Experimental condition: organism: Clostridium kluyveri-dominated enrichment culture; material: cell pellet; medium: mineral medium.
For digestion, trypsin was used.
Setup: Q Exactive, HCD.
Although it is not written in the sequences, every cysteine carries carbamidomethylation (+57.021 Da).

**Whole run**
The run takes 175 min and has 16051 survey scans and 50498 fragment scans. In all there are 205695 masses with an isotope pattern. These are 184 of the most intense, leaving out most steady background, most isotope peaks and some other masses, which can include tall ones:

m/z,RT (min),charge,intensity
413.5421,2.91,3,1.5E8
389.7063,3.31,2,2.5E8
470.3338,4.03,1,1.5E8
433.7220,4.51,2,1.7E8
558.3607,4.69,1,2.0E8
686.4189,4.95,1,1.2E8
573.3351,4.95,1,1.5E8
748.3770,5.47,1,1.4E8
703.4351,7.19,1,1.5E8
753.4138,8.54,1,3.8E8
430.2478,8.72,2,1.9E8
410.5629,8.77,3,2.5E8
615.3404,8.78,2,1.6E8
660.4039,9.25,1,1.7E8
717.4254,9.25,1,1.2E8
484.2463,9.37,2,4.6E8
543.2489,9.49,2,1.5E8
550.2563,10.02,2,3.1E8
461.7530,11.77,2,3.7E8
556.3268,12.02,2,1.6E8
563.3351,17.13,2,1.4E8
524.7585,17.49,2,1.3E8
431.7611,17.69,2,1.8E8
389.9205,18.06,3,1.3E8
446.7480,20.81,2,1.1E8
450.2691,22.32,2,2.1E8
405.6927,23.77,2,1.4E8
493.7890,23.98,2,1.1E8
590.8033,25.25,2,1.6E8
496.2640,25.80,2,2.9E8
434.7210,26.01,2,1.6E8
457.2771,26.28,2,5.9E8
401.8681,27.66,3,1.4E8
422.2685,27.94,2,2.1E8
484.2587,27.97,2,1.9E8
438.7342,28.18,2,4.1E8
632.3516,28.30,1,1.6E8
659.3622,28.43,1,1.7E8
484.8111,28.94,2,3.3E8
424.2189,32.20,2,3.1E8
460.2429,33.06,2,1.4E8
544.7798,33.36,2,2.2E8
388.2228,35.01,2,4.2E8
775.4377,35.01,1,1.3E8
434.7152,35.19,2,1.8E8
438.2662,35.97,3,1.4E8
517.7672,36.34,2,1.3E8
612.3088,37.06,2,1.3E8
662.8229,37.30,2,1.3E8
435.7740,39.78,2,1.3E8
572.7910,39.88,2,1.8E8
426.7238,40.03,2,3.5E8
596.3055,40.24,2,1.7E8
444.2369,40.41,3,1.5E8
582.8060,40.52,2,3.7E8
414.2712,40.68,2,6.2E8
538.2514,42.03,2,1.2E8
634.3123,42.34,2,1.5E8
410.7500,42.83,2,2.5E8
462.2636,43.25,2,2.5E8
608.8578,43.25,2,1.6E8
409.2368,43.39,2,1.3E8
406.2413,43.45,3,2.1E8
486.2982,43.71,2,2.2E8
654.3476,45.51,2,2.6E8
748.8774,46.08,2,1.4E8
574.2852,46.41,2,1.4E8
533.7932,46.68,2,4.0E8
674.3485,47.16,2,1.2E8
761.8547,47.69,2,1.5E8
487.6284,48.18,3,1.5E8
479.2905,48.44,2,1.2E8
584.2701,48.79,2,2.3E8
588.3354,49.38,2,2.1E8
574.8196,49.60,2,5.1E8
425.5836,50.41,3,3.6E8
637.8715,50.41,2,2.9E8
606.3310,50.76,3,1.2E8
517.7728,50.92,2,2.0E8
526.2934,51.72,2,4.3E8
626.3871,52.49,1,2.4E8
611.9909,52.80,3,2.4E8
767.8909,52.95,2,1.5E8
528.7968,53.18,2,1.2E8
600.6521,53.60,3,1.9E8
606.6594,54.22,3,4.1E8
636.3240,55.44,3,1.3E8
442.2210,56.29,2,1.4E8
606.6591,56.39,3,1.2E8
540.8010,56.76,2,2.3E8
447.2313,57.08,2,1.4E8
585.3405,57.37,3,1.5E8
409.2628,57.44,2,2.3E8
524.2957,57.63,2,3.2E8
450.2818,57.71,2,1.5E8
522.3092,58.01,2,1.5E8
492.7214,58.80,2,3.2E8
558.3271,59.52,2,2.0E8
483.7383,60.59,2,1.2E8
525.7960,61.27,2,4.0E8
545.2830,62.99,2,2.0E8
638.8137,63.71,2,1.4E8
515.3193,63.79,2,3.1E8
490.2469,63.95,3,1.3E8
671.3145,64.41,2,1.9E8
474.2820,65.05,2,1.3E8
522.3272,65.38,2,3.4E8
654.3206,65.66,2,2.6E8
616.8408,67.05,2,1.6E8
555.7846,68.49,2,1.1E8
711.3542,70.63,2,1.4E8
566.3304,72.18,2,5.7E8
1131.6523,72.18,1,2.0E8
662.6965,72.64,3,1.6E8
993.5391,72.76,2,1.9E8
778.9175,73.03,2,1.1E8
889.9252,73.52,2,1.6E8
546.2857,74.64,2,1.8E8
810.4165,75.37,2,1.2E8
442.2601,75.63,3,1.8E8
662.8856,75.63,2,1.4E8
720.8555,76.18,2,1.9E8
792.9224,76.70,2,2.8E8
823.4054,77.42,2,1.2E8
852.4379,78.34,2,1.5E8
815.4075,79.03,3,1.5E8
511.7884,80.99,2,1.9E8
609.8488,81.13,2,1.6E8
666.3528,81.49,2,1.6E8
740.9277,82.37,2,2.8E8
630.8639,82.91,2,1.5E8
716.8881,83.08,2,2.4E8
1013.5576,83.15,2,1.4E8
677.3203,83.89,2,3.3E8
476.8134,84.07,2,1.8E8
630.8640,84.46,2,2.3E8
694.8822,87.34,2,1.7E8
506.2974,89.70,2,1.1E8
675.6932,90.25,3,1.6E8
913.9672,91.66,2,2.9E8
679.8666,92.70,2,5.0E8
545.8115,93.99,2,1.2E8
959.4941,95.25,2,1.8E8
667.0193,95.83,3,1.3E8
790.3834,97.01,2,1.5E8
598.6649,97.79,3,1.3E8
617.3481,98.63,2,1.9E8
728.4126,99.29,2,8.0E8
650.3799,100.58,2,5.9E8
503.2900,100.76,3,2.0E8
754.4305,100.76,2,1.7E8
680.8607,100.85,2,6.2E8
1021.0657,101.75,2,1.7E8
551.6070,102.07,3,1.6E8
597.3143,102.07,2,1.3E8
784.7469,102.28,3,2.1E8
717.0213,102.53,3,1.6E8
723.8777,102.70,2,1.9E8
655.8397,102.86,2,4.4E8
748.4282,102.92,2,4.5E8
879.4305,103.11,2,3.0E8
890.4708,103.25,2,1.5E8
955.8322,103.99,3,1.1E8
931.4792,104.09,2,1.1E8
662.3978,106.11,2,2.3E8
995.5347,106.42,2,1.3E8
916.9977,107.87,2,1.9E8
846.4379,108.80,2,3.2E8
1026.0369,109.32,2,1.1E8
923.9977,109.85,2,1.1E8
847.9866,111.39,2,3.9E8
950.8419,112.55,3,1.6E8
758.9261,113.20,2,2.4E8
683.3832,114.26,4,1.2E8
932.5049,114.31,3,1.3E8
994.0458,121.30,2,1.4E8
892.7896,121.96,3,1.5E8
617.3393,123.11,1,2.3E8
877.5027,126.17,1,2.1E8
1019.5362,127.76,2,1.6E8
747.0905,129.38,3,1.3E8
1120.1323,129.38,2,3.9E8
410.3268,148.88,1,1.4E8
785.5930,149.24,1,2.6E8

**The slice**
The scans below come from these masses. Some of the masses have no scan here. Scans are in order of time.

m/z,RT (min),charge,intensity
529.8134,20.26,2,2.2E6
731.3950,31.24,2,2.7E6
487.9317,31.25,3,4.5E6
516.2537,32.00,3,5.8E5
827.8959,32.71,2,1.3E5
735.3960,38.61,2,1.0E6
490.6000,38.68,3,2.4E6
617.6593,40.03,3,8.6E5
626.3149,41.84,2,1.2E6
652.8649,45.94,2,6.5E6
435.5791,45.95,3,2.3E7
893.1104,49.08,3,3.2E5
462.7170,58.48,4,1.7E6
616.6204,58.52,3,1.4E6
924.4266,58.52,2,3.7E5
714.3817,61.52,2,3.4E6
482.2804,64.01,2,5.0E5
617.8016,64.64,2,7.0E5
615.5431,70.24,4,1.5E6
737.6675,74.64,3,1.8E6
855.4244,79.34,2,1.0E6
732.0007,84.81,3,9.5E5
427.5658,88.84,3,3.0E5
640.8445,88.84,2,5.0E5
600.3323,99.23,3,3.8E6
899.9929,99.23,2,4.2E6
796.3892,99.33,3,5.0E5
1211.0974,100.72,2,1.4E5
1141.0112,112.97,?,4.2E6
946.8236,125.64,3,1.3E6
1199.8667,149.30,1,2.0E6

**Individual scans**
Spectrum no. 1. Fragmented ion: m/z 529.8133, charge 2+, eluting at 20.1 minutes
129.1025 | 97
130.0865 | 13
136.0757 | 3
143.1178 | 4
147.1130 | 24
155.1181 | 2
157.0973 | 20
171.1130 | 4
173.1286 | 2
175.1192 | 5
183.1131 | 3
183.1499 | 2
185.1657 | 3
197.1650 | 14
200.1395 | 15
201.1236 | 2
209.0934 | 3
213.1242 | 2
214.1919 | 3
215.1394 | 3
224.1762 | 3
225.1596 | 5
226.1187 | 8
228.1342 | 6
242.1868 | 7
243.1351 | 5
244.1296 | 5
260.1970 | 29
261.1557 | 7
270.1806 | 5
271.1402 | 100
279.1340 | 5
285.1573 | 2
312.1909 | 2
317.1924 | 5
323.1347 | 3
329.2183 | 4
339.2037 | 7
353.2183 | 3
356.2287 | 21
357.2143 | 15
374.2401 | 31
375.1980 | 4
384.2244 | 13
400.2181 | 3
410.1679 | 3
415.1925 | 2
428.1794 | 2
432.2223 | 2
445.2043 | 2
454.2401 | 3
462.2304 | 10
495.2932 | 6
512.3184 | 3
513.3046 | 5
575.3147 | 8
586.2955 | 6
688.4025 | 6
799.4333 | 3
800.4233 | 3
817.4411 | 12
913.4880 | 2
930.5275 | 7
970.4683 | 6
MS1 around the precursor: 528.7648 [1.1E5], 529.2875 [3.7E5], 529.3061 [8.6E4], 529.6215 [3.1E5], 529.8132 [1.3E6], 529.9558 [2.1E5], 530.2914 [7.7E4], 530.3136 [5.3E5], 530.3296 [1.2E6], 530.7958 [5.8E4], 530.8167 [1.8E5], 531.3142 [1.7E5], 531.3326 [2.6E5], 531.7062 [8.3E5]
Annotated peaks:
* 147.1130 = y(1) +K
* 261.1557 = y(2) +N
* 375.1980 = y(3) +N
* 462.2304 = y(4) +S
* 575.3147 = y(5) +L
* 688.4025 = y(6) +L
* 817.4411 = y(7) +E
* 930.5275 = y(8) +I
* 242.1868 = b(2) +KI
* 129.1025 = y(1)-H2O
* 130.0865 = y(1)-NH3
* 244.1296 = y(2)-NH3
* 445.2043 = y(4)-NH3
* 799.4333 = y(7)-H2O
* 400.2181 = y(7)-H2O 2+
* 224.1762 = b(2)-H2O
* 225.1596 = b(2)-NH3
* 353.2183 = b(3)-H2O
* 214.1919 = a(2)
Top hit: KIELLSNNK
ID confidence: 0.99
Close rivals: -

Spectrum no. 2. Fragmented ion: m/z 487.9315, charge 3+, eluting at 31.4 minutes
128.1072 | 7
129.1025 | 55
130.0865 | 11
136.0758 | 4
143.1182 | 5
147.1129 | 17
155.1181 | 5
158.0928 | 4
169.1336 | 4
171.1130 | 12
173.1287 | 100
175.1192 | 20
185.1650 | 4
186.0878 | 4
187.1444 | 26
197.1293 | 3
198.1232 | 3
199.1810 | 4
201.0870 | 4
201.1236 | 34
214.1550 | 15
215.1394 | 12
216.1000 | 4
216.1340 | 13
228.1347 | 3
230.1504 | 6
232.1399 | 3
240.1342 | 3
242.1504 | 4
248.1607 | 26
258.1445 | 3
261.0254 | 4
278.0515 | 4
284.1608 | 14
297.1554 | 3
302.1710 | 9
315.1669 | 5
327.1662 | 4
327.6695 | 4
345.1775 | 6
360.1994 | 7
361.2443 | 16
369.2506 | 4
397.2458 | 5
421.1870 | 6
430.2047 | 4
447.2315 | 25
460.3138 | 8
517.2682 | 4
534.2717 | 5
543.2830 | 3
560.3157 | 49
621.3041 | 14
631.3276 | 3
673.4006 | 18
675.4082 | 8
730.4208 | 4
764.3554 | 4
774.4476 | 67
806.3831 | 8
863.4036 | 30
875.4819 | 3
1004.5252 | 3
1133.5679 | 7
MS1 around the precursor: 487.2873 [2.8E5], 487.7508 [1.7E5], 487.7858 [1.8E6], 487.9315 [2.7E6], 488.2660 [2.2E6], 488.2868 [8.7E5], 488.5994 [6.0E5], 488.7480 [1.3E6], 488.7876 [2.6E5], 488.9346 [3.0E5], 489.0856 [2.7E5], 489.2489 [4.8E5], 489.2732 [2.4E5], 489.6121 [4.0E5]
Annotated peaks:
* 147.1129 = y(1) +K
* 248.1607 = y(2) +T
* 361.2443 = y(3) +I
* 460.3138 = y(4) +V
* 675.4082 = y(6) +NT
* 875.4819 = y(8) +AE
* 1004.5252 = y(9) +E
* 1133.5679 = y(10) +E
* 201.1236 = b(2) +IS
* 129.1025 = y(1)-H2O
* 130.0865 = y(1)-NH3
* 230.1504 = y(2)-H2O
* 173.1287 = a(2)
* 297.1554 = int NTV-H2O
* 315.1669 = int NTV
* 327.1662 = int SKE-H2O
* 345.1775 = int SKE
Top hit: ISKEEAENTVITK
ID confidence: 0.99
Close rivals: -

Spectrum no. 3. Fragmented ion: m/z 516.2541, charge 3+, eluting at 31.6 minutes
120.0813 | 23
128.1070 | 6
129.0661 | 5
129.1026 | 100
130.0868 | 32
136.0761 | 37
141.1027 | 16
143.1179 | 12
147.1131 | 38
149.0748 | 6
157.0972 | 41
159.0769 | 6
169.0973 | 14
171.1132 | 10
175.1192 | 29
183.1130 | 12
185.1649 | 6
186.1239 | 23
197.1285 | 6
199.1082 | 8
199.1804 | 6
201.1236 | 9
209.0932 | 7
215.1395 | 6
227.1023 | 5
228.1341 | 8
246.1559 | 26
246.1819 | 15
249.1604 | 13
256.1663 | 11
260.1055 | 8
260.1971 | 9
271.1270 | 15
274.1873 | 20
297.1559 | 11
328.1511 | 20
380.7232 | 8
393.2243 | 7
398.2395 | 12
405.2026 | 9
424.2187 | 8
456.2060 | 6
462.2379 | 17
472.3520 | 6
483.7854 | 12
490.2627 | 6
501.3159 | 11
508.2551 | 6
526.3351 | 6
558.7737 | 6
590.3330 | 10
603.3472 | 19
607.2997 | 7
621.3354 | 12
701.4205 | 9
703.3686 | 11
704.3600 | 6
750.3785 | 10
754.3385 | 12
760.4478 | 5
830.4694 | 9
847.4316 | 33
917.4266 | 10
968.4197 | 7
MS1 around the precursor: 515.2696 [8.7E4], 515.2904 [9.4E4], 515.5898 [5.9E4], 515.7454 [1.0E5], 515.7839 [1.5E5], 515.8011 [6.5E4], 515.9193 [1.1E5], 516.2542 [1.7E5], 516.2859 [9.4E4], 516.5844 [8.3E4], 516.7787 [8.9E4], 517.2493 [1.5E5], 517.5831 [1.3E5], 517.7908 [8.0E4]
Annotated peaks: none
Top hit: unassigned

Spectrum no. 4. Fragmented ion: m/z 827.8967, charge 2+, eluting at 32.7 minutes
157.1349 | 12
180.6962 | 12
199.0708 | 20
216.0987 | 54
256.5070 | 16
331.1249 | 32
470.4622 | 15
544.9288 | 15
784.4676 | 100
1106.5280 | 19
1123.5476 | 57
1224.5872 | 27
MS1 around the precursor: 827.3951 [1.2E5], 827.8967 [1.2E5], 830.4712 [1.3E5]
Annotated peaks:
* 1123.5476 = y(9)
* 1224.5872 = y(10) +T
* 216.0987 = b(2) +NT
* 331.1249 = b(3) +D
* 1106.5280 = y(9)-NH3
* 199.0708 = b(2)-NH3
Top hit: NTDVTPEQVEQHTR as its M+1 isotope
ID confidence: 0.90
Close rivals: -

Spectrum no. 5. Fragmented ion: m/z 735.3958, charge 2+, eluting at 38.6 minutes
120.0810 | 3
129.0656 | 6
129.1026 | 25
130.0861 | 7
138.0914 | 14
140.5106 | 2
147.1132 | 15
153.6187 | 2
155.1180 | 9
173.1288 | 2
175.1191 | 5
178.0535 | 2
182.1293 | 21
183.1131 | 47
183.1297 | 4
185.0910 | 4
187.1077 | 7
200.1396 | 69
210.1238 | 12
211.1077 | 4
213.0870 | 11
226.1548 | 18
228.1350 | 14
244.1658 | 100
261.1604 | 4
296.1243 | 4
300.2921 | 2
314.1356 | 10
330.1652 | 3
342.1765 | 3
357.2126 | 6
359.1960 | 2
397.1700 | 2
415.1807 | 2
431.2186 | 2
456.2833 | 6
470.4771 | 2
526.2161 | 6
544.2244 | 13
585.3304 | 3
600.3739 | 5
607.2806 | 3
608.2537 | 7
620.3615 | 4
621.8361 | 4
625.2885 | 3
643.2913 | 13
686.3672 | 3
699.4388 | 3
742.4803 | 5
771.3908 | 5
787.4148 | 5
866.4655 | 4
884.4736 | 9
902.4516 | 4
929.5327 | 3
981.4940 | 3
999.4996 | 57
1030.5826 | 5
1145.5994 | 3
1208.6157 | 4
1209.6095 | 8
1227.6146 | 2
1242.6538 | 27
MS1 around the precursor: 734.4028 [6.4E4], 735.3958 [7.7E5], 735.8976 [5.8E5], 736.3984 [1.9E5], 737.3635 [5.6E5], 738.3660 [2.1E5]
Annotated peaks:
* 147.1132 = y(1) +K
* 244.1658 = y(2) +P
* 359.1960 = y(3) +D
* 600.3739 = y(5) +KI
* 699.4388 = y(6) +V
* 929.5327 = y(8) +TE
* 1030.5826 = y(9) +T
* 1145.5994 = y(10) +D
* 1242.6538 = y(11) +P
* 621.8361 = y(11) 2+
* 228.1350 = b(2) +QV
* 129.1026 = y(1)-H2O
* 130.0861 = y(1)-NH3
* 226.1548 = y(2)-H2O
* 210.1238 = b(2)-H2O
* 211.1077 = b(2)-NH3
* 625.2885 = b(6)-NH3
* 981.4940 = b(9)-NH3
* 1208.6157 = b(11)-H2O
* 1209.6095 = b(11)-NH3
* 200.1396 = a(2)
* 185.0910 = int PD-CO
* 213.0870 = int PD
* 296.1243 = int PDT-H2O
* 314.1356 = int PDT
* 330.1652 = int TEV
* 357.2126 = int EVK
* 415.1807 = int PDTT
* 456.2833 = int VKID
* 544.2244 = int PDTTE
* 643.2913 = int PDTTEV
Top hit: QVPDTTEVKIDPK
ID confidence: 0.99
Close rivals: -

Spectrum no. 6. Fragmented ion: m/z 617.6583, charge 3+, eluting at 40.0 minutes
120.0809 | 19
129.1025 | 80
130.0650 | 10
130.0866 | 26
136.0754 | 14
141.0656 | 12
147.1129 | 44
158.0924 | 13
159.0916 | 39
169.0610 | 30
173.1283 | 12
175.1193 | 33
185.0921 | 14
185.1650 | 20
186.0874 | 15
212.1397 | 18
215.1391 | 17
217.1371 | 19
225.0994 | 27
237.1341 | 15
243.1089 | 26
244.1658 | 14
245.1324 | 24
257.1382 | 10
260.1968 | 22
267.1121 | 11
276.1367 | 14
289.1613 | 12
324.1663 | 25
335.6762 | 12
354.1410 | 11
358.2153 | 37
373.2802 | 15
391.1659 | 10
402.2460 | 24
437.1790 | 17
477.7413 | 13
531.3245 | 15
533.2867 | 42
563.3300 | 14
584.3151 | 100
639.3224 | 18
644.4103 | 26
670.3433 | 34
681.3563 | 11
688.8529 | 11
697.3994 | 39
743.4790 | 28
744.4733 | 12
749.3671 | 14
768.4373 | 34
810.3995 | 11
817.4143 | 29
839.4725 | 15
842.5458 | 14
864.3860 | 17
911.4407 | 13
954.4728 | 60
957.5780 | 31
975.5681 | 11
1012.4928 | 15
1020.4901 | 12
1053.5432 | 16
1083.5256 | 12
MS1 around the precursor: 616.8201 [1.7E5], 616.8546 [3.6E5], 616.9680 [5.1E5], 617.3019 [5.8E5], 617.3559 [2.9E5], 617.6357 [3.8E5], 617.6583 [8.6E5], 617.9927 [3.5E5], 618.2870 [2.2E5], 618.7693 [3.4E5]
Annotated peaks:
* 147.1129 = y(1) +K
* 681.3563 = y(5)
* 810.3995 = y(6) +E
* 911.4407 = y(7) +T
* 1012.4928 = y(8) +T
* 1083.5256 = y(9) +A
* 584.3151 = b(5)
* 697.3994 = b(6) +I
* 768.4373 = b(7) +A
* 839.4725 = b(8) +A
* 129.1025 = y(1)-H2O
* 130.0866 = y(1)-NH3
* 120.0809 = b(2)-NH3 2+
* 136.0754 = imm Y
Top hit: RVNVDIAATTEENYKK
ID confidence: 0.99
Close rivals: -
Likely co-fragmented peptide: EGGQTVSHVHFHMLGGR (3+), giving y(1) 175.1193, y(3) 289.1613, y(4) 402.2460, y(5) 533.2867, y(6) 670.3433, y(7) 817.4143, y(8) 954.4728, y(9) 1053.5432

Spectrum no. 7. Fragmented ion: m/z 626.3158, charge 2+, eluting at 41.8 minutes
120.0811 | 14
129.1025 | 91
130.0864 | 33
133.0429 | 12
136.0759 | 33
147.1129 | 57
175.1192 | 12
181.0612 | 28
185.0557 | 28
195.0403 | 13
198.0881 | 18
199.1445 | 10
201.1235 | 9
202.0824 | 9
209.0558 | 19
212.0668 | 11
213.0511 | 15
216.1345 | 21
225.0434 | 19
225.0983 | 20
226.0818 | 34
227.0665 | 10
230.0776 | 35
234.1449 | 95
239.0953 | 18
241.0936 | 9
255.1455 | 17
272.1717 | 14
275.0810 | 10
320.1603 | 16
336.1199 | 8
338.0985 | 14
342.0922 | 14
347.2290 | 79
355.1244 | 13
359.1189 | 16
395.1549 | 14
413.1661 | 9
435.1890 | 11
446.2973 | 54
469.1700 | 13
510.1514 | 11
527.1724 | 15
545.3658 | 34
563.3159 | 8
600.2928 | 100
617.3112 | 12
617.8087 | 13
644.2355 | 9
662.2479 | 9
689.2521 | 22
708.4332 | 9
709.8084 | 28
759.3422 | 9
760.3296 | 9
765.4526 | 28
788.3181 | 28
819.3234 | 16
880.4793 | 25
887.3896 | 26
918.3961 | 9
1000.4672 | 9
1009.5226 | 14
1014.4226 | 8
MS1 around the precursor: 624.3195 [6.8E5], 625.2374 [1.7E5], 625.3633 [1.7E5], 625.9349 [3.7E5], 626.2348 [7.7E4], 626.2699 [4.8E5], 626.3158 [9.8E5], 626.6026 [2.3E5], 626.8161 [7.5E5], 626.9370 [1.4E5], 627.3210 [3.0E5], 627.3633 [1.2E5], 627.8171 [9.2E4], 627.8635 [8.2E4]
Annotated peaks:
* 147.1129 = y(1) +K
* 234.1449 = y(2) +S
* 347.2290 = y(3) +L
* 446.2973 = y(4) +V
* 545.3658 = y(5) +V
* 708.4332 = y(6) +Y
* 765.4526 = y(7) +G
* 880.4793 = y(8) +D
* 1009.5226 = y(9) +E
* 129.1025 = y(1)-H2O
* 130.0864 = y(1)-NH3
* 216.1345 = y(2)-H2O
* 225.0983 = b(2)-H2O
* 226.0818 = b(2)-NH3
* 355.1244 = b(3)-NH3
* 469.1700 = b(4)-H2O
* 527.1724 = b(5)-NH3
* 689.2521 = b(6)-H2O
* 788.3181 = b(7)-H2O
* 887.3896 = b(8)-H2O
* 1000.4672 = b(9)-H2O
* 617.3112 = precursor-H2O 2+
* 199.1445 = int VV
* 201.1235 = int LS
* 320.1603 = int GYV
* 336.1199 = int DGY
* 359.1189 = int NED
* 435.1890 = int DGYV
* 136.0759 = imm Y
* 617.8087 = precursor-H2O 2+ isotope
Top hit: QNEDGYVVLSK
ID confidence: 0.99
Close rivals: -

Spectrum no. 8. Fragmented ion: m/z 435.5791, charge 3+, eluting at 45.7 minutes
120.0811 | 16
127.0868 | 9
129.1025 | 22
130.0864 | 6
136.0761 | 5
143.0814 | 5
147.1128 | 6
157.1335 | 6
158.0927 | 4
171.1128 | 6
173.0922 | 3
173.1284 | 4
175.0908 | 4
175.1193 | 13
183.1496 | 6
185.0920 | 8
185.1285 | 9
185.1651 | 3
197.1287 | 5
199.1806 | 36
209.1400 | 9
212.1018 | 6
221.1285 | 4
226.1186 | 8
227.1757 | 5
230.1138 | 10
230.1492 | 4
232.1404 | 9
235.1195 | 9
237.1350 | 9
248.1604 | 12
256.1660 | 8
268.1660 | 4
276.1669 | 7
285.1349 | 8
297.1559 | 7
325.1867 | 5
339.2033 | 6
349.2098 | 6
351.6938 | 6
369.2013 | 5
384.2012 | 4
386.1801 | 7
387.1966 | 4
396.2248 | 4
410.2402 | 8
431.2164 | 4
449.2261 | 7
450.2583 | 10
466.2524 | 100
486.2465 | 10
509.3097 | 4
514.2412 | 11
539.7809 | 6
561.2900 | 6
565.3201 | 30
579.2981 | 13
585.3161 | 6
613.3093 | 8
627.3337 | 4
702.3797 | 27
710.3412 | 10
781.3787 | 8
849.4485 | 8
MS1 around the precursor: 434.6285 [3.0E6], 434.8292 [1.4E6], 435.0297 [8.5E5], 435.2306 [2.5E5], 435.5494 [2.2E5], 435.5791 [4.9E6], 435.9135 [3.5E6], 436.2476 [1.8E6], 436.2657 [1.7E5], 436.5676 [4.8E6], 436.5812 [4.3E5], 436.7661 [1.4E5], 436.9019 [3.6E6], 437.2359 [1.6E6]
Annotated peaks:
* 175.1193 = y(1) +R
* 232.1404 = y(2) +G
* 369.2013 = y(3) +H
* 466.2524 = y(4) +P
* 565.3201 = y(5) +V
* 702.3797 = y(6) +H
* 351.6938 = y(6) 2+
* 849.4485 = y(7) +F
* 539.7809 = y(10) 2+ +GAT
* 227.1757 = b(2) +IL
* 158.0927 = y(1)-NH3
* 449.2261 = y(4)-NH3
* 199.1806 = a(2)
* 171.1128 = int LG
* 173.0922 = int AT
* 197.1287 = int VP
* 209.1400 = int HV-CO
* 212.1018 = int GAT-H2O
* 230.1138 = int GAT
* 235.1195 = int PH
* 237.1350 = int HV
* 285.1349 = int FH
* 384.2012 = int FHV
* 386.1801 = int TFH
* 120.0811 = imm F
Top hit: ILGATFHVPHGR
ID confidence: 0.99
Close rivals: -

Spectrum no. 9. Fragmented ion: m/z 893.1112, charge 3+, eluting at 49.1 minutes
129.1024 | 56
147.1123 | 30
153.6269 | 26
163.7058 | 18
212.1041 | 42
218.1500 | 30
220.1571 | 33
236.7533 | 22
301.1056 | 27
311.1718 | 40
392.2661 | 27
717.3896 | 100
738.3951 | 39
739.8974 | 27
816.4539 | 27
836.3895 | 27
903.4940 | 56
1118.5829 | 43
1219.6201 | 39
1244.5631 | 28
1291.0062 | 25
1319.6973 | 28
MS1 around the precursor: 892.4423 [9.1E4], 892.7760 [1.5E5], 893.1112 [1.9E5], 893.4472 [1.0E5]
Annotated peaks:
* 147.1123 = y(1) +K
* 717.3896 = y(7)
* 816.4539 = y(8) +V
* 903.4940 = y(9) +S
* 1118.5829 = y(11) +SQ
* 1219.6201 = y(12) +T
* 212.1041 = b(2) +NP
* 311.1718 = b(3) +V
* 1244.5631 = b(12)
* 129.1024 = y(1)-H2O
Top hit: NPVDTSDKSQDGIVTSQSVGASQQVK as its M+2 isotope
ID confidence: 0.90
Close rivals: -

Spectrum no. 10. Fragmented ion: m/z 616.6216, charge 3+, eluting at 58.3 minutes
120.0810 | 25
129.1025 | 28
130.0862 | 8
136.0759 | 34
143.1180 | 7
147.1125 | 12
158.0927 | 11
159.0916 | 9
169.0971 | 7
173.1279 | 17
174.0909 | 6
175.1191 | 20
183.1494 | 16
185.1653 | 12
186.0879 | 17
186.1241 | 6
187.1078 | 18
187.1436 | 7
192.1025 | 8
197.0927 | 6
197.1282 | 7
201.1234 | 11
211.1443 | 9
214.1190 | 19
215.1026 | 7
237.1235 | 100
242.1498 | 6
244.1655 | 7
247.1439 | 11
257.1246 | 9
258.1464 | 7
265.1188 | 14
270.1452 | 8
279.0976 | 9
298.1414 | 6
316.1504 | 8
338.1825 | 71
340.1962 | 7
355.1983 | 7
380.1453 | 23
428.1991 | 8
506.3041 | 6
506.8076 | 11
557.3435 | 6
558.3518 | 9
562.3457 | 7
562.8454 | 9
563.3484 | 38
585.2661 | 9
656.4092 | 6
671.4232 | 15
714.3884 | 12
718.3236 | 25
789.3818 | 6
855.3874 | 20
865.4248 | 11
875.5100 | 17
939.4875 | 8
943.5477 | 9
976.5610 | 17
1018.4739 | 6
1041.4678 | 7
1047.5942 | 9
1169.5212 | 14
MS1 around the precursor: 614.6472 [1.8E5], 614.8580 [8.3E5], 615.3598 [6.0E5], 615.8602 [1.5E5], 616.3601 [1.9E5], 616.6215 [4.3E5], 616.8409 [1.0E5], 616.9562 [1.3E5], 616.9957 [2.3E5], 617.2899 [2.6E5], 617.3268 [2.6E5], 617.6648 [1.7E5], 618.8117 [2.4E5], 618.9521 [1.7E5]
Annotated peaks:
* 175.1191 = y(1) +R
* 338.1825 = y(2) +Y
* 718.3236 = y(6)
* 855.3874 = y(7) +H
* 428.1991 = y(7) 2+
* 1041.4678 = y(8) +W
* 1169.5212 = y(10) +GA
* 585.2661 = y(10) 2+
* 265.1188 = b(2) +TY
* 380.1453 = b(3) +D
* 158.0927 = y(1)-NH3
* 789.3818 = b(8)-H2O
* 237.1235 = a(2)
* 173.1279 = int VT-CO
* 187.1078 = int DV-CO
* 201.1234 = int VT
* 215.1026 = int DV
* 258.1464 = int TVG
* 279.0976 = int YD
* 298.1414 = int DVT-H2O
* 316.1504 = int DVT
* 136.0759 = imm Y
* 159.0916 = imm W
Top hit: TYDVTVGAWHGAHDYR
ID confidence: 0.99
Close rivals: -

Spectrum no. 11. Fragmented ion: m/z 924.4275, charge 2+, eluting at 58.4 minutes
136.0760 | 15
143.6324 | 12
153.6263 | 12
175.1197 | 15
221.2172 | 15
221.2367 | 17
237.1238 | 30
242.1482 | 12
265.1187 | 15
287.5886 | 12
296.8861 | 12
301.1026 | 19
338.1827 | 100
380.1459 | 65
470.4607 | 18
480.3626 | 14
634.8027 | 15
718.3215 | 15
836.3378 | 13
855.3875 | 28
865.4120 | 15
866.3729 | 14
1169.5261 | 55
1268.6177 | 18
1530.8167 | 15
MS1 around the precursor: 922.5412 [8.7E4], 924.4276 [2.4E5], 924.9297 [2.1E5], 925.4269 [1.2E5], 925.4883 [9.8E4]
Same neutral mass as scan 10, in a different charge state and at about the same time. Recurring here: scan 10's b(2), b(3), y(1), y(2), y(6), y(7) and y(10).
Annotated peaks:
* 175.1197 = y(1) +R
* 338.1827 = y(2) +Y
* 718.3215 = y(6)
* 855.3875 = y(7) +H
* 1169.5261 = y(10) +GAW
* 634.8027 = y(11) 2+ +V
* 265.1187 = b(2) +TY
* 380.1459 = b(3) +D
* 237.1238 = a(2)
* 136.0760 = imm Y
Top hit: TYDVTVGAWHGAHDYR
ID confidence: 0.99
Close rivals: -

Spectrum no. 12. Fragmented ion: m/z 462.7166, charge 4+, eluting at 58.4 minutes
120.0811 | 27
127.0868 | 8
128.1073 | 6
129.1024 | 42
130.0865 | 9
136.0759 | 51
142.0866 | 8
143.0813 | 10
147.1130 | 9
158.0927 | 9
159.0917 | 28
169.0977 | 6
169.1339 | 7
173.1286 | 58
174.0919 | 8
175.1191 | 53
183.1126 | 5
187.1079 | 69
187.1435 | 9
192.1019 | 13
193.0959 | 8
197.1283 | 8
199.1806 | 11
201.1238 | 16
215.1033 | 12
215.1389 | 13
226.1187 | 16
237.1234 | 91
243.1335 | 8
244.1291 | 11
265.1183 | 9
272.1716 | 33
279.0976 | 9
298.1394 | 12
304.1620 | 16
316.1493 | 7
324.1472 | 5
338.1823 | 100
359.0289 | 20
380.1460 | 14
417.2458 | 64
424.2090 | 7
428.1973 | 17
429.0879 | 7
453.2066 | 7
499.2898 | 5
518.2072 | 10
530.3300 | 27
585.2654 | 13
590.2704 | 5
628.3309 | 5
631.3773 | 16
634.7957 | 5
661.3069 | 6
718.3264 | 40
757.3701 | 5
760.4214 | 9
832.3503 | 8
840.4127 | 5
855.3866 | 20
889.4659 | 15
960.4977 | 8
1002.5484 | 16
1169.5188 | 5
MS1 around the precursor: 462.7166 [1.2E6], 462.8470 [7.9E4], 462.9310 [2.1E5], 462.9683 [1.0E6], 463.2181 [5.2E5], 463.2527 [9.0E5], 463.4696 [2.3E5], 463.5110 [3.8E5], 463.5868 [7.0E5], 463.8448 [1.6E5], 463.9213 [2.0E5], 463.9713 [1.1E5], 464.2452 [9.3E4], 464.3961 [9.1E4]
The same neutral mass as scan 11, in a different charge state and at about the same time. Recurring here: that scan's b(2), b(3), y(1), y(2), y(6), y(7), y(10) and y(11) 2+.
Annotated peaks:
* 175.1191 = y(1) +R
* 338.1823 = y(2) +Y
* 453.2066 = y(3) +D
* 590.2704 = y(4) +H
* 661.3069 = y(5) +A
* 718.3264 = y(6) +G
* 855.3866 = y(7) +H
* 428.1973 = y(7) 2+
* 1169.5188 = y(10) +GAW
* 585.2654 = y(10) 2+
* 634.7957 = y(11) 2+ +V
* 265.1183 = b(2) +TY
* 380.1460 = b(3) +D
* 158.0927 = y(1)-NH3
* 237.1234 = a(2)
* 173.1286 = int VT-CO
* 183.1126 = int VT-H2O
* 187.1079 = int DV-CO
* 201.1238 = int VT
* 215.1033 = int DV
* 279.0976 = int YD
* 298.1394 = int DVT-H2O
* 316.1493 = int DVT
* 324.1472 = int WH
* 136.0759 = imm Y
* 159.0917 = imm W
Top hit: TYDVTVGAWHGAHDYR
ID confidence: 0.99
Close rivals: -
Likely co-fragmented peptide: AADKLEETILER (3+), giving b(2) 143.0813, y(2) 304.1620, y(3) 417.2458, b(5) 499.2898, y(4) 530.3300, b(6) 628.3309, y(5) 631.3773, b(7) 757.3701, y(6) 760.4214, y(7) 889.4659, y(8) 1002.5484

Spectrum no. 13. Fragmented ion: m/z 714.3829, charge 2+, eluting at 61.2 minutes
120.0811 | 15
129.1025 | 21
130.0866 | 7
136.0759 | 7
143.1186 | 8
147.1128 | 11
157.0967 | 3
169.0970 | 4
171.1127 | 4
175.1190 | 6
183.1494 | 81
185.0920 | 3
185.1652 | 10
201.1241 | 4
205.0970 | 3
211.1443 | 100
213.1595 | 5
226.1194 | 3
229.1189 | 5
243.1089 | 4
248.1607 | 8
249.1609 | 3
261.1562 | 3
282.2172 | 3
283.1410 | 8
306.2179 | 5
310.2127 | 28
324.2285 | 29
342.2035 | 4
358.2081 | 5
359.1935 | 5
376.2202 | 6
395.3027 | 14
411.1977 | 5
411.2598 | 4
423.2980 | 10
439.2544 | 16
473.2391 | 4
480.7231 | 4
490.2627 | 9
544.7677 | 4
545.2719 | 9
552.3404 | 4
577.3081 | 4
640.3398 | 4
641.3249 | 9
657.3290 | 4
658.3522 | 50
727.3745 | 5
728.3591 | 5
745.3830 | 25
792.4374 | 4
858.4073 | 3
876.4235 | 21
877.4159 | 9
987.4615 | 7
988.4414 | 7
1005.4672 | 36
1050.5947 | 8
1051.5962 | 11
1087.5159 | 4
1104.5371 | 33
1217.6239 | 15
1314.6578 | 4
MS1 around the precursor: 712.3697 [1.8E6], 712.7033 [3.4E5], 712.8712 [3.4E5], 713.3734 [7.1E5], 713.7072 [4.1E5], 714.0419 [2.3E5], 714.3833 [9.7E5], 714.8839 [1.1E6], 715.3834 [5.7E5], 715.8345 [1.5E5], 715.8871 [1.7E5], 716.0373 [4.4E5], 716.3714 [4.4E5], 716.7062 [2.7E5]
Annotated peaks: none
Top hit: no reliable match

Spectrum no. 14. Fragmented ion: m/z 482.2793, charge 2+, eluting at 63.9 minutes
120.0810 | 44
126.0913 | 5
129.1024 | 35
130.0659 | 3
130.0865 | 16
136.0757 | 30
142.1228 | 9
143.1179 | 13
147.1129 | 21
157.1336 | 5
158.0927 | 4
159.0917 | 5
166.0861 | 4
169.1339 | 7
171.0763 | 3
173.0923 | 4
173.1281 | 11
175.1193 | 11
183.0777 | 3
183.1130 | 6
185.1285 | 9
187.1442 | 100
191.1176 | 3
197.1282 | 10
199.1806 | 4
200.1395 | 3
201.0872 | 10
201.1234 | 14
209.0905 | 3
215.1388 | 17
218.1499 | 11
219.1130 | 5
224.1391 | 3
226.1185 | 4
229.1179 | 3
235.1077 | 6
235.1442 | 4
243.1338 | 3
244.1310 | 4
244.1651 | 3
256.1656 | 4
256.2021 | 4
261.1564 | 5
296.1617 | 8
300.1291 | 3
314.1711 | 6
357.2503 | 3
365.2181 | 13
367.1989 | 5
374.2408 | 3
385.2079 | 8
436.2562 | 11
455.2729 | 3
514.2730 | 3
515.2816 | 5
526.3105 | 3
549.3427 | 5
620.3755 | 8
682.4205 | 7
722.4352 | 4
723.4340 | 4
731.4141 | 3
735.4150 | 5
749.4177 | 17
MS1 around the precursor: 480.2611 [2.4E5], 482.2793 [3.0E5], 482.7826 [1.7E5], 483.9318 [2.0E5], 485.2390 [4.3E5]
Annotated peaks:
* 147.1129 = y(1) +K
* 218.1499 = y(2) +A
* 365.2181 = y(3) +F
* 436.2562 = y(4) +A
* 549.3427 = y(5) +L
* 620.3755 = y(6) +A
* 749.4177 = y(7) +E
* 215.1388 = b(2) +TI
* 129.1024 = y(1)-H2O
* 130.0865 = y(1)-NH3
* 200.1395 = y(2)-H2O
* 201.1234 = y(2)-NH3
* 731.4141 = y(7)-H2O
* 197.1282 = b(2)-H2O
* 187.1442 = a(2)
* 157.1336 = int AL-CO
* 173.0923 = int EA-CO
* 183.0777 = int EA-H2O
* 185.1285 = int AL
* 191.1176 = int AF-CO
* 201.0872 = int EA
* 219.1130 = int AF
* 243.1338 = int IE
* 256.1656 = int ALA
* 296.1617 = int IEA-H2O
* 314.1711 = int IEA
* 385.2079 = int EALA
* 120.0810 = imm F
Top hit: TIEALAFAK
ID confidence: 0.99
Close rivals: -

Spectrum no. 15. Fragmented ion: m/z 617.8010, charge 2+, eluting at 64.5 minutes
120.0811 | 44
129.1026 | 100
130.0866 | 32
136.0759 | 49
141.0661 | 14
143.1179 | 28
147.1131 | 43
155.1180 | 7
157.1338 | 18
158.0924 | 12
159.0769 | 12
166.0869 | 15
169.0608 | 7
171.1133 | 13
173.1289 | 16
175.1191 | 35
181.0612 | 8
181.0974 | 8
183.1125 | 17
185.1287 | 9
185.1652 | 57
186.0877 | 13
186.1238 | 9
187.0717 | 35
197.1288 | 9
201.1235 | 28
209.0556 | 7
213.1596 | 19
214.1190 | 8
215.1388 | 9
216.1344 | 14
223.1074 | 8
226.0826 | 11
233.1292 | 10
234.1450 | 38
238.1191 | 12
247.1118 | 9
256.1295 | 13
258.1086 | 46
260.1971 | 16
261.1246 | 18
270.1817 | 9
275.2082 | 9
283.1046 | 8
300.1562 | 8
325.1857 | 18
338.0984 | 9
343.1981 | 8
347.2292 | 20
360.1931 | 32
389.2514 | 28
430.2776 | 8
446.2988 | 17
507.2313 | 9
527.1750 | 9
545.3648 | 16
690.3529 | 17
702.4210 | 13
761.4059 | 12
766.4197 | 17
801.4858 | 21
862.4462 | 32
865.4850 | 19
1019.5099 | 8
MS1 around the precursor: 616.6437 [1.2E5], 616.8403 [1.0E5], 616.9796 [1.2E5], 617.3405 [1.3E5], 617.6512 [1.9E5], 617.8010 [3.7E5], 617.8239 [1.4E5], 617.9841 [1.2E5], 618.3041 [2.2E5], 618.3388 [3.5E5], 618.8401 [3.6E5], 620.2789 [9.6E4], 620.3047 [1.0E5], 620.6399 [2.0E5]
Against scan 7, the neutral mass is about 17.03 Da lighter. The peaks in common include that scan's y(1), y(2), y(3), y(4) and y(5).
Annotated peaks:
* 147.1131 = y(1) +K
* 234.1450 = y(2) +S
* 347.2292 = y(3) +L
* 446.2988 = y(4) +V
* 545.3648 = y(5) +V
* 226.0826 = b(2) +[-17.0265]-QN
* 527.1750 = b(5) +EDG
* 129.1026 = y(1)-H2O
* 130.0866 = y(1)-NH3
* 216.1344 = y(2)-H2O
* 209.0556 = b(2)-NH3
* 338.0984 = b(3)-NH3
* 136.0759 = imm Y
Top hit: [-17.0265]-QNEDGYVVLSK
ID confidence: 0.99
Close rivals: -

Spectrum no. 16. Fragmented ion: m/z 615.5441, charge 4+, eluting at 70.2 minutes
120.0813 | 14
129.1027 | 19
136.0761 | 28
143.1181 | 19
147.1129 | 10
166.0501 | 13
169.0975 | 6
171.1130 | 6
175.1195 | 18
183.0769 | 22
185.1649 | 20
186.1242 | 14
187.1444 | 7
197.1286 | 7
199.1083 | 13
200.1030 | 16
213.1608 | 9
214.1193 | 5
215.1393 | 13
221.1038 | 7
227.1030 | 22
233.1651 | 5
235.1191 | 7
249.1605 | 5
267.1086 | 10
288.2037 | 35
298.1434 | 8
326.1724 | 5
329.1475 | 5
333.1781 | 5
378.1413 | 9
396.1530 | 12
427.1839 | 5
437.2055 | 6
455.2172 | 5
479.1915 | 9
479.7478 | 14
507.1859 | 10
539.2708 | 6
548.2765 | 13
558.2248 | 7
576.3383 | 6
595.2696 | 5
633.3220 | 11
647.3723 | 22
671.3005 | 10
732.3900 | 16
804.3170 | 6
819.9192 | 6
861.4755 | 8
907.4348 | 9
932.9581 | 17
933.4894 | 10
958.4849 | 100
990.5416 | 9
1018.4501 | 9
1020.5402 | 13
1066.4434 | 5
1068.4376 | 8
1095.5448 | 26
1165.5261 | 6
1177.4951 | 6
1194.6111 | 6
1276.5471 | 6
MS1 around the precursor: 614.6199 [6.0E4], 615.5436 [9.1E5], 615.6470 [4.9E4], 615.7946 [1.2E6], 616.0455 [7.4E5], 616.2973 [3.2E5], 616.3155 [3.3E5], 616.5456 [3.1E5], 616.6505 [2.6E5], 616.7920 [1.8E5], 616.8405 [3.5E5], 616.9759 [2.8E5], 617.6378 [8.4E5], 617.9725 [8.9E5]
Annotated peaks:
* 175.1195 = y(1) +R
* 288.2037 = y(2) +I
* 633.3220 = y(5) +SEE
* 732.3900 = y(6) +V
* 958.4849 = y(8) +PE
* 479.7478 = y(8) 2+
* 1095.5448 = y(9) +H
* 548.2765 = y(9) 2+
* 1194.6111 = y(10) +V
* 819.9192 = y(14) 2+
* 932.9581 = y(16) 2+ +PE
* 200.1030 = b(2) +AQ
* 329.1475 = b(3) +E
* 539.2708 = y(9)-H2O 2+
* 183.0769 = b(2)-NH3
* 804.3170 = b(7)-NH3
* 185.1649 = int LV-CO
* 199.1083 = int PE-CO
* 213.1608 = int LV
* 227.1030 = int PE
* 235.1191 = int HP
* 267.1086 = int EH
* 326.1724 = int PEV
* 378.1413 = int EEH-H2O
* 396.1530 = int EEH
* 427.1839 = int PEAE
* 558.2248 = int PEAEM
Top hit: AQEEHPEAEMLVHPEVSEEIR
ID confidence: 0.99
Close rivals: -

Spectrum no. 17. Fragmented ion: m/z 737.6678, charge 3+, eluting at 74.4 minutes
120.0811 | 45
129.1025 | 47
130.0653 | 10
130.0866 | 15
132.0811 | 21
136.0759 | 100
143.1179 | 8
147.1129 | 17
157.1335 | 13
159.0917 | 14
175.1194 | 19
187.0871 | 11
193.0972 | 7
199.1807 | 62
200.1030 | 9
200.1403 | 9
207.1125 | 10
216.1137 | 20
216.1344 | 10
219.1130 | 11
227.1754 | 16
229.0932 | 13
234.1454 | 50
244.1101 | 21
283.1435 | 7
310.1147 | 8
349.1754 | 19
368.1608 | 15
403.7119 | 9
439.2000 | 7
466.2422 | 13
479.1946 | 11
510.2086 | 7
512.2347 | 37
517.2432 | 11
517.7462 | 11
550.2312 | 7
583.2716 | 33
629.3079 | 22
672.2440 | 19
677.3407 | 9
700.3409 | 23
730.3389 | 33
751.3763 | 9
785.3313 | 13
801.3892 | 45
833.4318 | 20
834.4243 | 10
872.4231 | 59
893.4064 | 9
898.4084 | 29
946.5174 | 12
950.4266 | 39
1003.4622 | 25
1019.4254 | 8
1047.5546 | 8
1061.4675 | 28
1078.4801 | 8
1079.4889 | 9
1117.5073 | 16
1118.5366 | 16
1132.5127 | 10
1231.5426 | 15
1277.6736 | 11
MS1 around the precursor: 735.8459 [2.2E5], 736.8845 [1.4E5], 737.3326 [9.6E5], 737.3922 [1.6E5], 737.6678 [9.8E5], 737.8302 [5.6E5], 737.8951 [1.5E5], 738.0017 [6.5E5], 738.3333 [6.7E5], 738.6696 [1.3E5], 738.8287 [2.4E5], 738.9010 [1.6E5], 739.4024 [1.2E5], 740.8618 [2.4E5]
Annotated peaks:
* 147.1129 = y(1) +K
* 234.1454 = y(2) +S
* 349.1754 = y(3) +D
* 512.2347 = y(4) +Y
* 583.2716 = y(5) +A
* 730.3389 = y(6) +F
* 893.4064 = y(7) +Y
* 950.4266 = y(8) +G
* 1078.4801 = y(9) +Q
* 227.1754 = b(2) +II
* 751.3763 = b(7)
* 898.4084 = b(8) +M[+15.9949]
* 1061.4675 = b(9) +Y
* 1132.5127 = b(10) +A
* 129.1025 = y(1)-H2O
* 130.0866 = y(1)-NH3
* 216.1344 = y(2)-H2O
* 199.1807 = a(2)
* 200.1030 = int AQ
* 219.1130 = int FA
* 310.1147 = int GDH
* 368.1608 = int GYF
* 439.2000 = int GYFA
* 120.0811 = imm F
* 136.0759 = imm Y
* 1079.4889 = y(9) isotope
Top hit: IIGDHTNM[+15.9949]YAQGYFAYDSK as its M+1 isotope
ID confidence: 0.99
Close rivals: -

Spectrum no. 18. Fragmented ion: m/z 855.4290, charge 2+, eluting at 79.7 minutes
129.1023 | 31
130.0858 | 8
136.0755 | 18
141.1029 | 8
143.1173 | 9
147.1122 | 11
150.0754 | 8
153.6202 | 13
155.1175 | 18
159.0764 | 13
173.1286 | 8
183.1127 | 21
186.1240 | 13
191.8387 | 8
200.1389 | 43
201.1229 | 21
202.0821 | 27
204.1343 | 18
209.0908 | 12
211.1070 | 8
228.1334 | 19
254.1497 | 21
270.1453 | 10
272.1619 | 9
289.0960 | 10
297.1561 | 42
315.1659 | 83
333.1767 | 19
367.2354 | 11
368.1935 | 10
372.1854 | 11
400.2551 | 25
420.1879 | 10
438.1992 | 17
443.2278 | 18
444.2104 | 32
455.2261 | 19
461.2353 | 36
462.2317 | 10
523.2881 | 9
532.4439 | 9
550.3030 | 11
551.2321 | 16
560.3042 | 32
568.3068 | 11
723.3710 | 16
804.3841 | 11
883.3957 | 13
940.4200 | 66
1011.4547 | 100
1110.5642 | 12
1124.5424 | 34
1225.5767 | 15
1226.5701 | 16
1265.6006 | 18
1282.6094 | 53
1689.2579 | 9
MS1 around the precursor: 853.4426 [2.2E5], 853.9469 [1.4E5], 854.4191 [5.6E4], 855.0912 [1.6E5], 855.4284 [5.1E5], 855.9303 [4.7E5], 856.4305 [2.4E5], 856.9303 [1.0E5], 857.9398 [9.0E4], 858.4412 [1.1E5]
Annotated peaks:
* 147.1122 = y(1) +K
* 204.1343 = y(2) +G
* 333.1767 = y(3) +E
* 461.2353 = y(4) +Q
* 560.3042 = y(5) +V
* 723.3710 = y(6) +Y
* 883.3957 = y(7) +C
* 940.4200 = y(8) +G
* 1011.4547 = y(9) +A
* 1124.5424 = y(10) +I
* 1225.5767 = y(11) +T
* 1282.6094 = y(12) +G
* 201.1229 = b(2) +IS
* 315.1659 = b(3) +N
* 129.1023 = y(1)-H2O
* 130.0858 = y(1)-NH3
* 186.1240 = y(2)-H2O
* 443.2278 = y(4)-H2O
* 444.2104 = y(4)-NH3
* 183.1127 = b(2)-H2O
* 297.1561 = b(3)-H2O
* 568.3068 = b(6)-H2O
* 173.1286 = a(2)
* 159.0764 = int GT
* 200.1389 = int NI-CO
* 202.0821 = int SN
* 228.1334 = int NI
* 254.1497 = int IGT-H2O
* 272.1619 = int IGT
* 289.0960 = int AGC
* 372.1854 = int SNIG
* 551.2321 = int CYVQ
* 136.0755 = imm Y
* 1226.5701 = y(11) isotope
Top hit: ISNIGTIAGCYVQEGK
ID confidence: 0.99
Close rivals: -

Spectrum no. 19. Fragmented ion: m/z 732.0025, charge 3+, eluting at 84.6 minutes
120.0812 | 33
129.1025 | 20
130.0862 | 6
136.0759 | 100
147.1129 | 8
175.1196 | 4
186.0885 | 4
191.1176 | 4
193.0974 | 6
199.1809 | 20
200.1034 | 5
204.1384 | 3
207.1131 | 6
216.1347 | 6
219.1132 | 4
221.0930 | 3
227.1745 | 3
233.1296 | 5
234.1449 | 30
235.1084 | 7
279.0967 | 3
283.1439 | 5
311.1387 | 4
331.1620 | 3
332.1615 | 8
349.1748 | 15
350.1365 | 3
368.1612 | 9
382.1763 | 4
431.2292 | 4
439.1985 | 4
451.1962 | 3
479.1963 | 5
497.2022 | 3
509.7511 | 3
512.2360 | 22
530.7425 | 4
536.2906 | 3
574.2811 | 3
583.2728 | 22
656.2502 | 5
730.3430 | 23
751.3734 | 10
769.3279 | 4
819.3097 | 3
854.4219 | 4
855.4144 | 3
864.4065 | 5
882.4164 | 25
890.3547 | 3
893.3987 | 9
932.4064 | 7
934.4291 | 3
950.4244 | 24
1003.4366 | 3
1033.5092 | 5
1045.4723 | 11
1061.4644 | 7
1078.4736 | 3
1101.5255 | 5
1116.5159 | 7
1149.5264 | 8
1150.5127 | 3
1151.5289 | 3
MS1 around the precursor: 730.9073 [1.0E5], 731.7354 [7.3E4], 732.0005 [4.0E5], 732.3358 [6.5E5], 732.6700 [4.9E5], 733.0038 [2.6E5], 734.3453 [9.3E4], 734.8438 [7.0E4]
Annotated peaks:
* 147.1129 = y(1) +K
* 234.1449 = y(2) +S
* 349.1748 = y(3) +D
* 512.2360 = y(4) +Y
* 583.2728 = y(5) +A
* 730.3430 = y(6) +F
* 893.3987 = y(7) +Y
* 950.4244 = y(8) +G
* 1078.4736 = y(9) +Q
* 1149.5264 = y(10) +A
* 227.1745 = b(2) +II
* 536.2906 = b(5) +GDH
* 751.3734 = b(7) +TN
* 882.4164 = b(8) +M
* 1045.4723 = b(9) +Y
* 1116.5159 = b(10) +A
* 129.1025 = y(1)-H2O
* 130.0862 = y(1)-NH3
* 216.1347 = y(2)-H2O
* 331.1620 = y(3)-H2O
* 932.4064 = y(8)-H2O
* 1061.4644 = y(9)-NH3
* 530.7425 = y(9)-H2O 2+
* 864.4065 = b(8)-H2O
* 199.1809 = a(2)
* 854.4219 = a(8)
* 186.0885 = int QG
* 191.1176 = int FA-CO
* 193.0974 = int GY-CO
* 200.1034 = int AQ
* 207.1131 = int YA-CO
* 219.1132 = int FA
* 221.0930 = int GY
* 235.1084 = int YA
* 279.0967 = int YD
* 283.1439 = int YF-CO
* 311.1387 = int YF
* 350.1365 = int AYD
* 368.1612 = int GYF
* 382.1763 = int YFA
* 439.1985 = int GYFA
* 497.2022 = int FAYD
* 120.0812 = imm F
* 136.0759 = imm Y
Top hit: IIGDHTNMYAQGYFAYDSK
ID confidence: 0.99
Close rivals: -

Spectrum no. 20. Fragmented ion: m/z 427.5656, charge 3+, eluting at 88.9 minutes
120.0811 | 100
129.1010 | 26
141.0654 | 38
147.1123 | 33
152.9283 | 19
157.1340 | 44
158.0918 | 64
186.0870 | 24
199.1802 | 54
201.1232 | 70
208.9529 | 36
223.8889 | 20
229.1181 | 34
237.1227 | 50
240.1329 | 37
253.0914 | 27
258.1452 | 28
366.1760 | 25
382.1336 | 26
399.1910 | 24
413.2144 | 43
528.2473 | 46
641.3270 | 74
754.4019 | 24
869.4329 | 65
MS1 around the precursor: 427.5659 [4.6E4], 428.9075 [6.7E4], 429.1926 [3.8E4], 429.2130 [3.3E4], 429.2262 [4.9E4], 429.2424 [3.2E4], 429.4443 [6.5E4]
Annotated peaks:
* 147.1123 = y(1) +K
* 413.2144 = y(3) +HE
* 528.2473 = y(4) +D
* 641.3270 = y(5) +L
* 754.4019 = y(6) +I
* 869.4329 = y(7) +D
* 186.0870 = b(2) +NA
* 129.1010 = y(1)-H2O
* 258.1452 = y(2)-H2O
* 158.0918 = a(2)
* 366.1760 = int LDH
* 382.1336 = int DHE
Top hit: NAILDILDHEK
ID confidence: 0.99
Close rivals: -

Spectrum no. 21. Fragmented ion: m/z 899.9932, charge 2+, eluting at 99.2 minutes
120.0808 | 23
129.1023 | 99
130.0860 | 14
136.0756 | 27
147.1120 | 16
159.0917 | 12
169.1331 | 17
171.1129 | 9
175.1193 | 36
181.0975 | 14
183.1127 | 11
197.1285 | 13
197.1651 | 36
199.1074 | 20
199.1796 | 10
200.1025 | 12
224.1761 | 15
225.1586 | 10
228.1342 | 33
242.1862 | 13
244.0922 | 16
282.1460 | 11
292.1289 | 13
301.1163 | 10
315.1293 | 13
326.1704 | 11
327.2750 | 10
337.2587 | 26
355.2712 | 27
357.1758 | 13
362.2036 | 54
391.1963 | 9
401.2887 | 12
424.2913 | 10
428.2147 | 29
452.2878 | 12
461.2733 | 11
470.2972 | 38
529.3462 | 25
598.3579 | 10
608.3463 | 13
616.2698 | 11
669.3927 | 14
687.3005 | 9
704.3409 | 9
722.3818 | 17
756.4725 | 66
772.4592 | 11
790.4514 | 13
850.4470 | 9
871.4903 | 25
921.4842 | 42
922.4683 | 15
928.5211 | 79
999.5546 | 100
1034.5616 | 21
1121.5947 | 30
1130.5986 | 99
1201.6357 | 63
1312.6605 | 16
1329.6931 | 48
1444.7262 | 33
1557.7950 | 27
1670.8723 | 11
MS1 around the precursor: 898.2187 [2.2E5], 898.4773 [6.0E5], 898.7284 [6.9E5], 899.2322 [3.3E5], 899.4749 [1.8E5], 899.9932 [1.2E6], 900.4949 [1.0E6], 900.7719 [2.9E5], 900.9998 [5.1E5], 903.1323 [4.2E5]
Annotated peaks:
* 175.1193 = y(1) +R
* 401.2887 = y(3) +LL
* 529.3462 = y(5) +GA
* 756.4725 = y(7) +NI
* 871.4903 = y(8) +D
* 928.5211 = y(9) +G
* 999.5546 = y(10) +A
* 1130.5986 = y(11) +M
* 1201.6357 = y(12) +A
* 1329.6931 = y(13) +Q
* 1444.7262 = y(14) +D
* 1557.7950 = y(15) +L
* 242.1862 = b(2) +KL
* 355.2712 = b(3) +L
* 470.2972 = b(4) +D
* 598.3579 = b(5) +Q
* 669.3927 = b(6) +A
* 1312.6605 = y(13)-NH3
* 224.1761 = b(2)-H2O
* 225.1586 = b(2)-NH3
* 337.2587 = b(3)-H2O
* 452.2878 = b(4)-H2O
* 327.2750 = a(3)
* 171.1129 = int IG
* 200.1025 = int QA
* 228.1342 = int NI
* 244.0922 = int DQ
* 315.1293 = int DQA
* 357.1758 = int LDQ
* 428.2147 = int LDQA
Top hit: KLLDQAMAGDNIGALLR
ID confidence: 0.99
Close rivals: -

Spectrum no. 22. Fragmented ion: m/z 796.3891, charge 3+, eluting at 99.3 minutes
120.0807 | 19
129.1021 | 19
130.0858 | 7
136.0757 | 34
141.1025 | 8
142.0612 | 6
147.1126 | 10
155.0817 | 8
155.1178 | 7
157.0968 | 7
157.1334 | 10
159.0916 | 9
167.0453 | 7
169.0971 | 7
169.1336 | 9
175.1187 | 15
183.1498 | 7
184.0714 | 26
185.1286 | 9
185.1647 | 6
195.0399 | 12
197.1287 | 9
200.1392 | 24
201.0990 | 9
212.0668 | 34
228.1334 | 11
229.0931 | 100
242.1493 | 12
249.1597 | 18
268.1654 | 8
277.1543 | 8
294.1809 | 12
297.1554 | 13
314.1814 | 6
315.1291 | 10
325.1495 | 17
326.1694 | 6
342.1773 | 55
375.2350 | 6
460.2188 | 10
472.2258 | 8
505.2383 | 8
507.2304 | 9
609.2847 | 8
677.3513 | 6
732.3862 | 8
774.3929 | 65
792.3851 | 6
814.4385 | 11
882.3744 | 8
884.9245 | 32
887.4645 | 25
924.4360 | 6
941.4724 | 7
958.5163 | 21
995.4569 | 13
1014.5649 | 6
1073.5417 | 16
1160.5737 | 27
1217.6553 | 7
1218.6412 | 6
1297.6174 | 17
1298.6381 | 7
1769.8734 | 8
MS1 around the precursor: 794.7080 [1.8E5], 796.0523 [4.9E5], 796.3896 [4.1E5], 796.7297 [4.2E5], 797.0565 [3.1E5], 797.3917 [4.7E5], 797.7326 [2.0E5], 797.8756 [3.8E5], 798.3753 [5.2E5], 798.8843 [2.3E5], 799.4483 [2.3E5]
Annotated peaks:
* 175.1187 = y(1) +R
* 507.2304 = y(4) +ATC
* 677.3513 = y(6) +GL
* 774.3929 = y(7) +P
* 887.4645 = y(8) +L
* 958.5163 = y(9) +A
* 1073.5417 = y(10) +D
* 1160.5737 = y(11) +S
* 1297.6174 = y(12) +H
* 884.9245 = y(16) 2+
* 941.4724 = y(17) 2+ +I
* 229.0931 = b(2) +NN
* 342.1773 = b(3) +I
* 505.2383 = b(4) +Y
* 212.0668 = b(2)-NH3
* 325.1495 = b(3)-NH3
* 201.0990 = a(2)
* 314.1814 = a(3)
* 155.0817 = int PG
* 157.1334 = int AL-CO
* 185.1286 = int AL
* 200.1392 = int NI-CO
* 228.1334 = int NI
* 242.1493 = int GLA
* 249.1597 = int IY-CO
* 268.1654 = int LPG
* 277.1543 = int IY
* 472.2258 = int PTLC
* 609.2847 = int PTLCH
* 136.0757 = imm Y
Top hit: NNIYIPTLCHSDALPGLATCR as its M+1 isotope
ID confidence: 0.99
Close rivals: -

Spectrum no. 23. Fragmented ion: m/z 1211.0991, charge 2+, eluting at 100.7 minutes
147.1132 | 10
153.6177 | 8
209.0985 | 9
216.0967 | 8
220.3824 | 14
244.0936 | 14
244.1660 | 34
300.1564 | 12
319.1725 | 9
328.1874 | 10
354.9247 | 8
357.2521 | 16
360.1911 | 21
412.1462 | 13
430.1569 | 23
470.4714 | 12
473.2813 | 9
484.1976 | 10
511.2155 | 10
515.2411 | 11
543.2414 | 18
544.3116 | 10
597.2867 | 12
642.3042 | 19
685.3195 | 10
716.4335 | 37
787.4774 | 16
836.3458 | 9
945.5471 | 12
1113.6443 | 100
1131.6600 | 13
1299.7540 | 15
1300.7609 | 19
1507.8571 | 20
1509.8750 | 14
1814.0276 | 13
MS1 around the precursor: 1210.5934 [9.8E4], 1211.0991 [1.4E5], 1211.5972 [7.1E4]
Annotated peaks:
* 147.1132 = y(1) +K
* 244.1660 = y(2) +P
* 357.2521 = y(3) +L
* 716.4335 = y(6) +PYV
* 787.4774 = y(7) +A
* 945.5471 = y(9) +SA
* 244.0936 = b(3) +AGD
* 430.1569 = b(5) +AD
* 543.2414 = b(6) +I
* 642.3042 = b(7) +V
* 412.1462 = b(5)-H2O
* 216.0967 = a(3)
* 300.1564 = int ADI
* 328.1874 = int DIV
* 360.1911 = int PYV
Top hit: AGDADIVVVGGM[+15.9949]ENMSAAPYVLPK as its M+1 isotope
ID confidence: 0.50
Close rivals: AGDADIVVVGGMENM[+15.9949]SAAPYVLPK as its M+1 isotope (prob. 0.40)
The site of the modification is ambiguous.

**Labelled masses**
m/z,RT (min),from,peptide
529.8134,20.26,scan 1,KIELLSNNK
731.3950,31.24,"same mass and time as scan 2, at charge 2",ISKEEAENTVITK
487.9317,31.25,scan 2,ISKEEAENTVITK
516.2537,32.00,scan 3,unknown
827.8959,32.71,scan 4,NTDVTPEQVEQHTR as its M+1 isotope
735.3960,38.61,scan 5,QVPDTTEVKIDPK
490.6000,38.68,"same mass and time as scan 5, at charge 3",QVPDTTEVKIDPK
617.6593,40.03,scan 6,RVNVDIAATTEENYKK
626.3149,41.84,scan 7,QNEDGYVVLSK
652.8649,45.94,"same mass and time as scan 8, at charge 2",ILGATFHVPHGR
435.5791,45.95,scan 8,ILGATFHVPHGR
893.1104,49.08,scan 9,NPVDTSDKSQDGIVTSQSVGASQQVK as its M+2 isotope
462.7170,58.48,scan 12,TYDVTVGAWHGAHDYR
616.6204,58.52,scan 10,TYDVTVGAWHGAHDYR
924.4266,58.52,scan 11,TYDVTVGAWHGAHDYR
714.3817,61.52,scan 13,unknown
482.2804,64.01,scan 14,TIEALAFAK
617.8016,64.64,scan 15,[-17.0265]-QNEDGYVVLSK
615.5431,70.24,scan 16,AQEEHPEAEMLVHPEVSEEIR
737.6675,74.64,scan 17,IIGDHTNM[+15.9949]YAQGYFAYDSK as its M+1 isotope
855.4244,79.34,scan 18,ISNIGTIAGCYVQEGK
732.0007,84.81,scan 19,IIGDHTNMYAQGYFAYDSK
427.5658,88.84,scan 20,NAILDILDHEK
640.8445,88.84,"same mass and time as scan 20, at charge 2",NAILDILDHEK
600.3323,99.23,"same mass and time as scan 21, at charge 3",KLLDQAMAGDNIGALLR
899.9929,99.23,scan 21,KLLDQAMAGDNIGALLR
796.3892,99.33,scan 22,NNIYIPTLCHSDALPGLATCR as its M+1 isotope
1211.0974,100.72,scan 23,AGDADIVVVGGM[+15.9949]ENMSAAPYVLPK as its M+1 isotope (site uncertain)
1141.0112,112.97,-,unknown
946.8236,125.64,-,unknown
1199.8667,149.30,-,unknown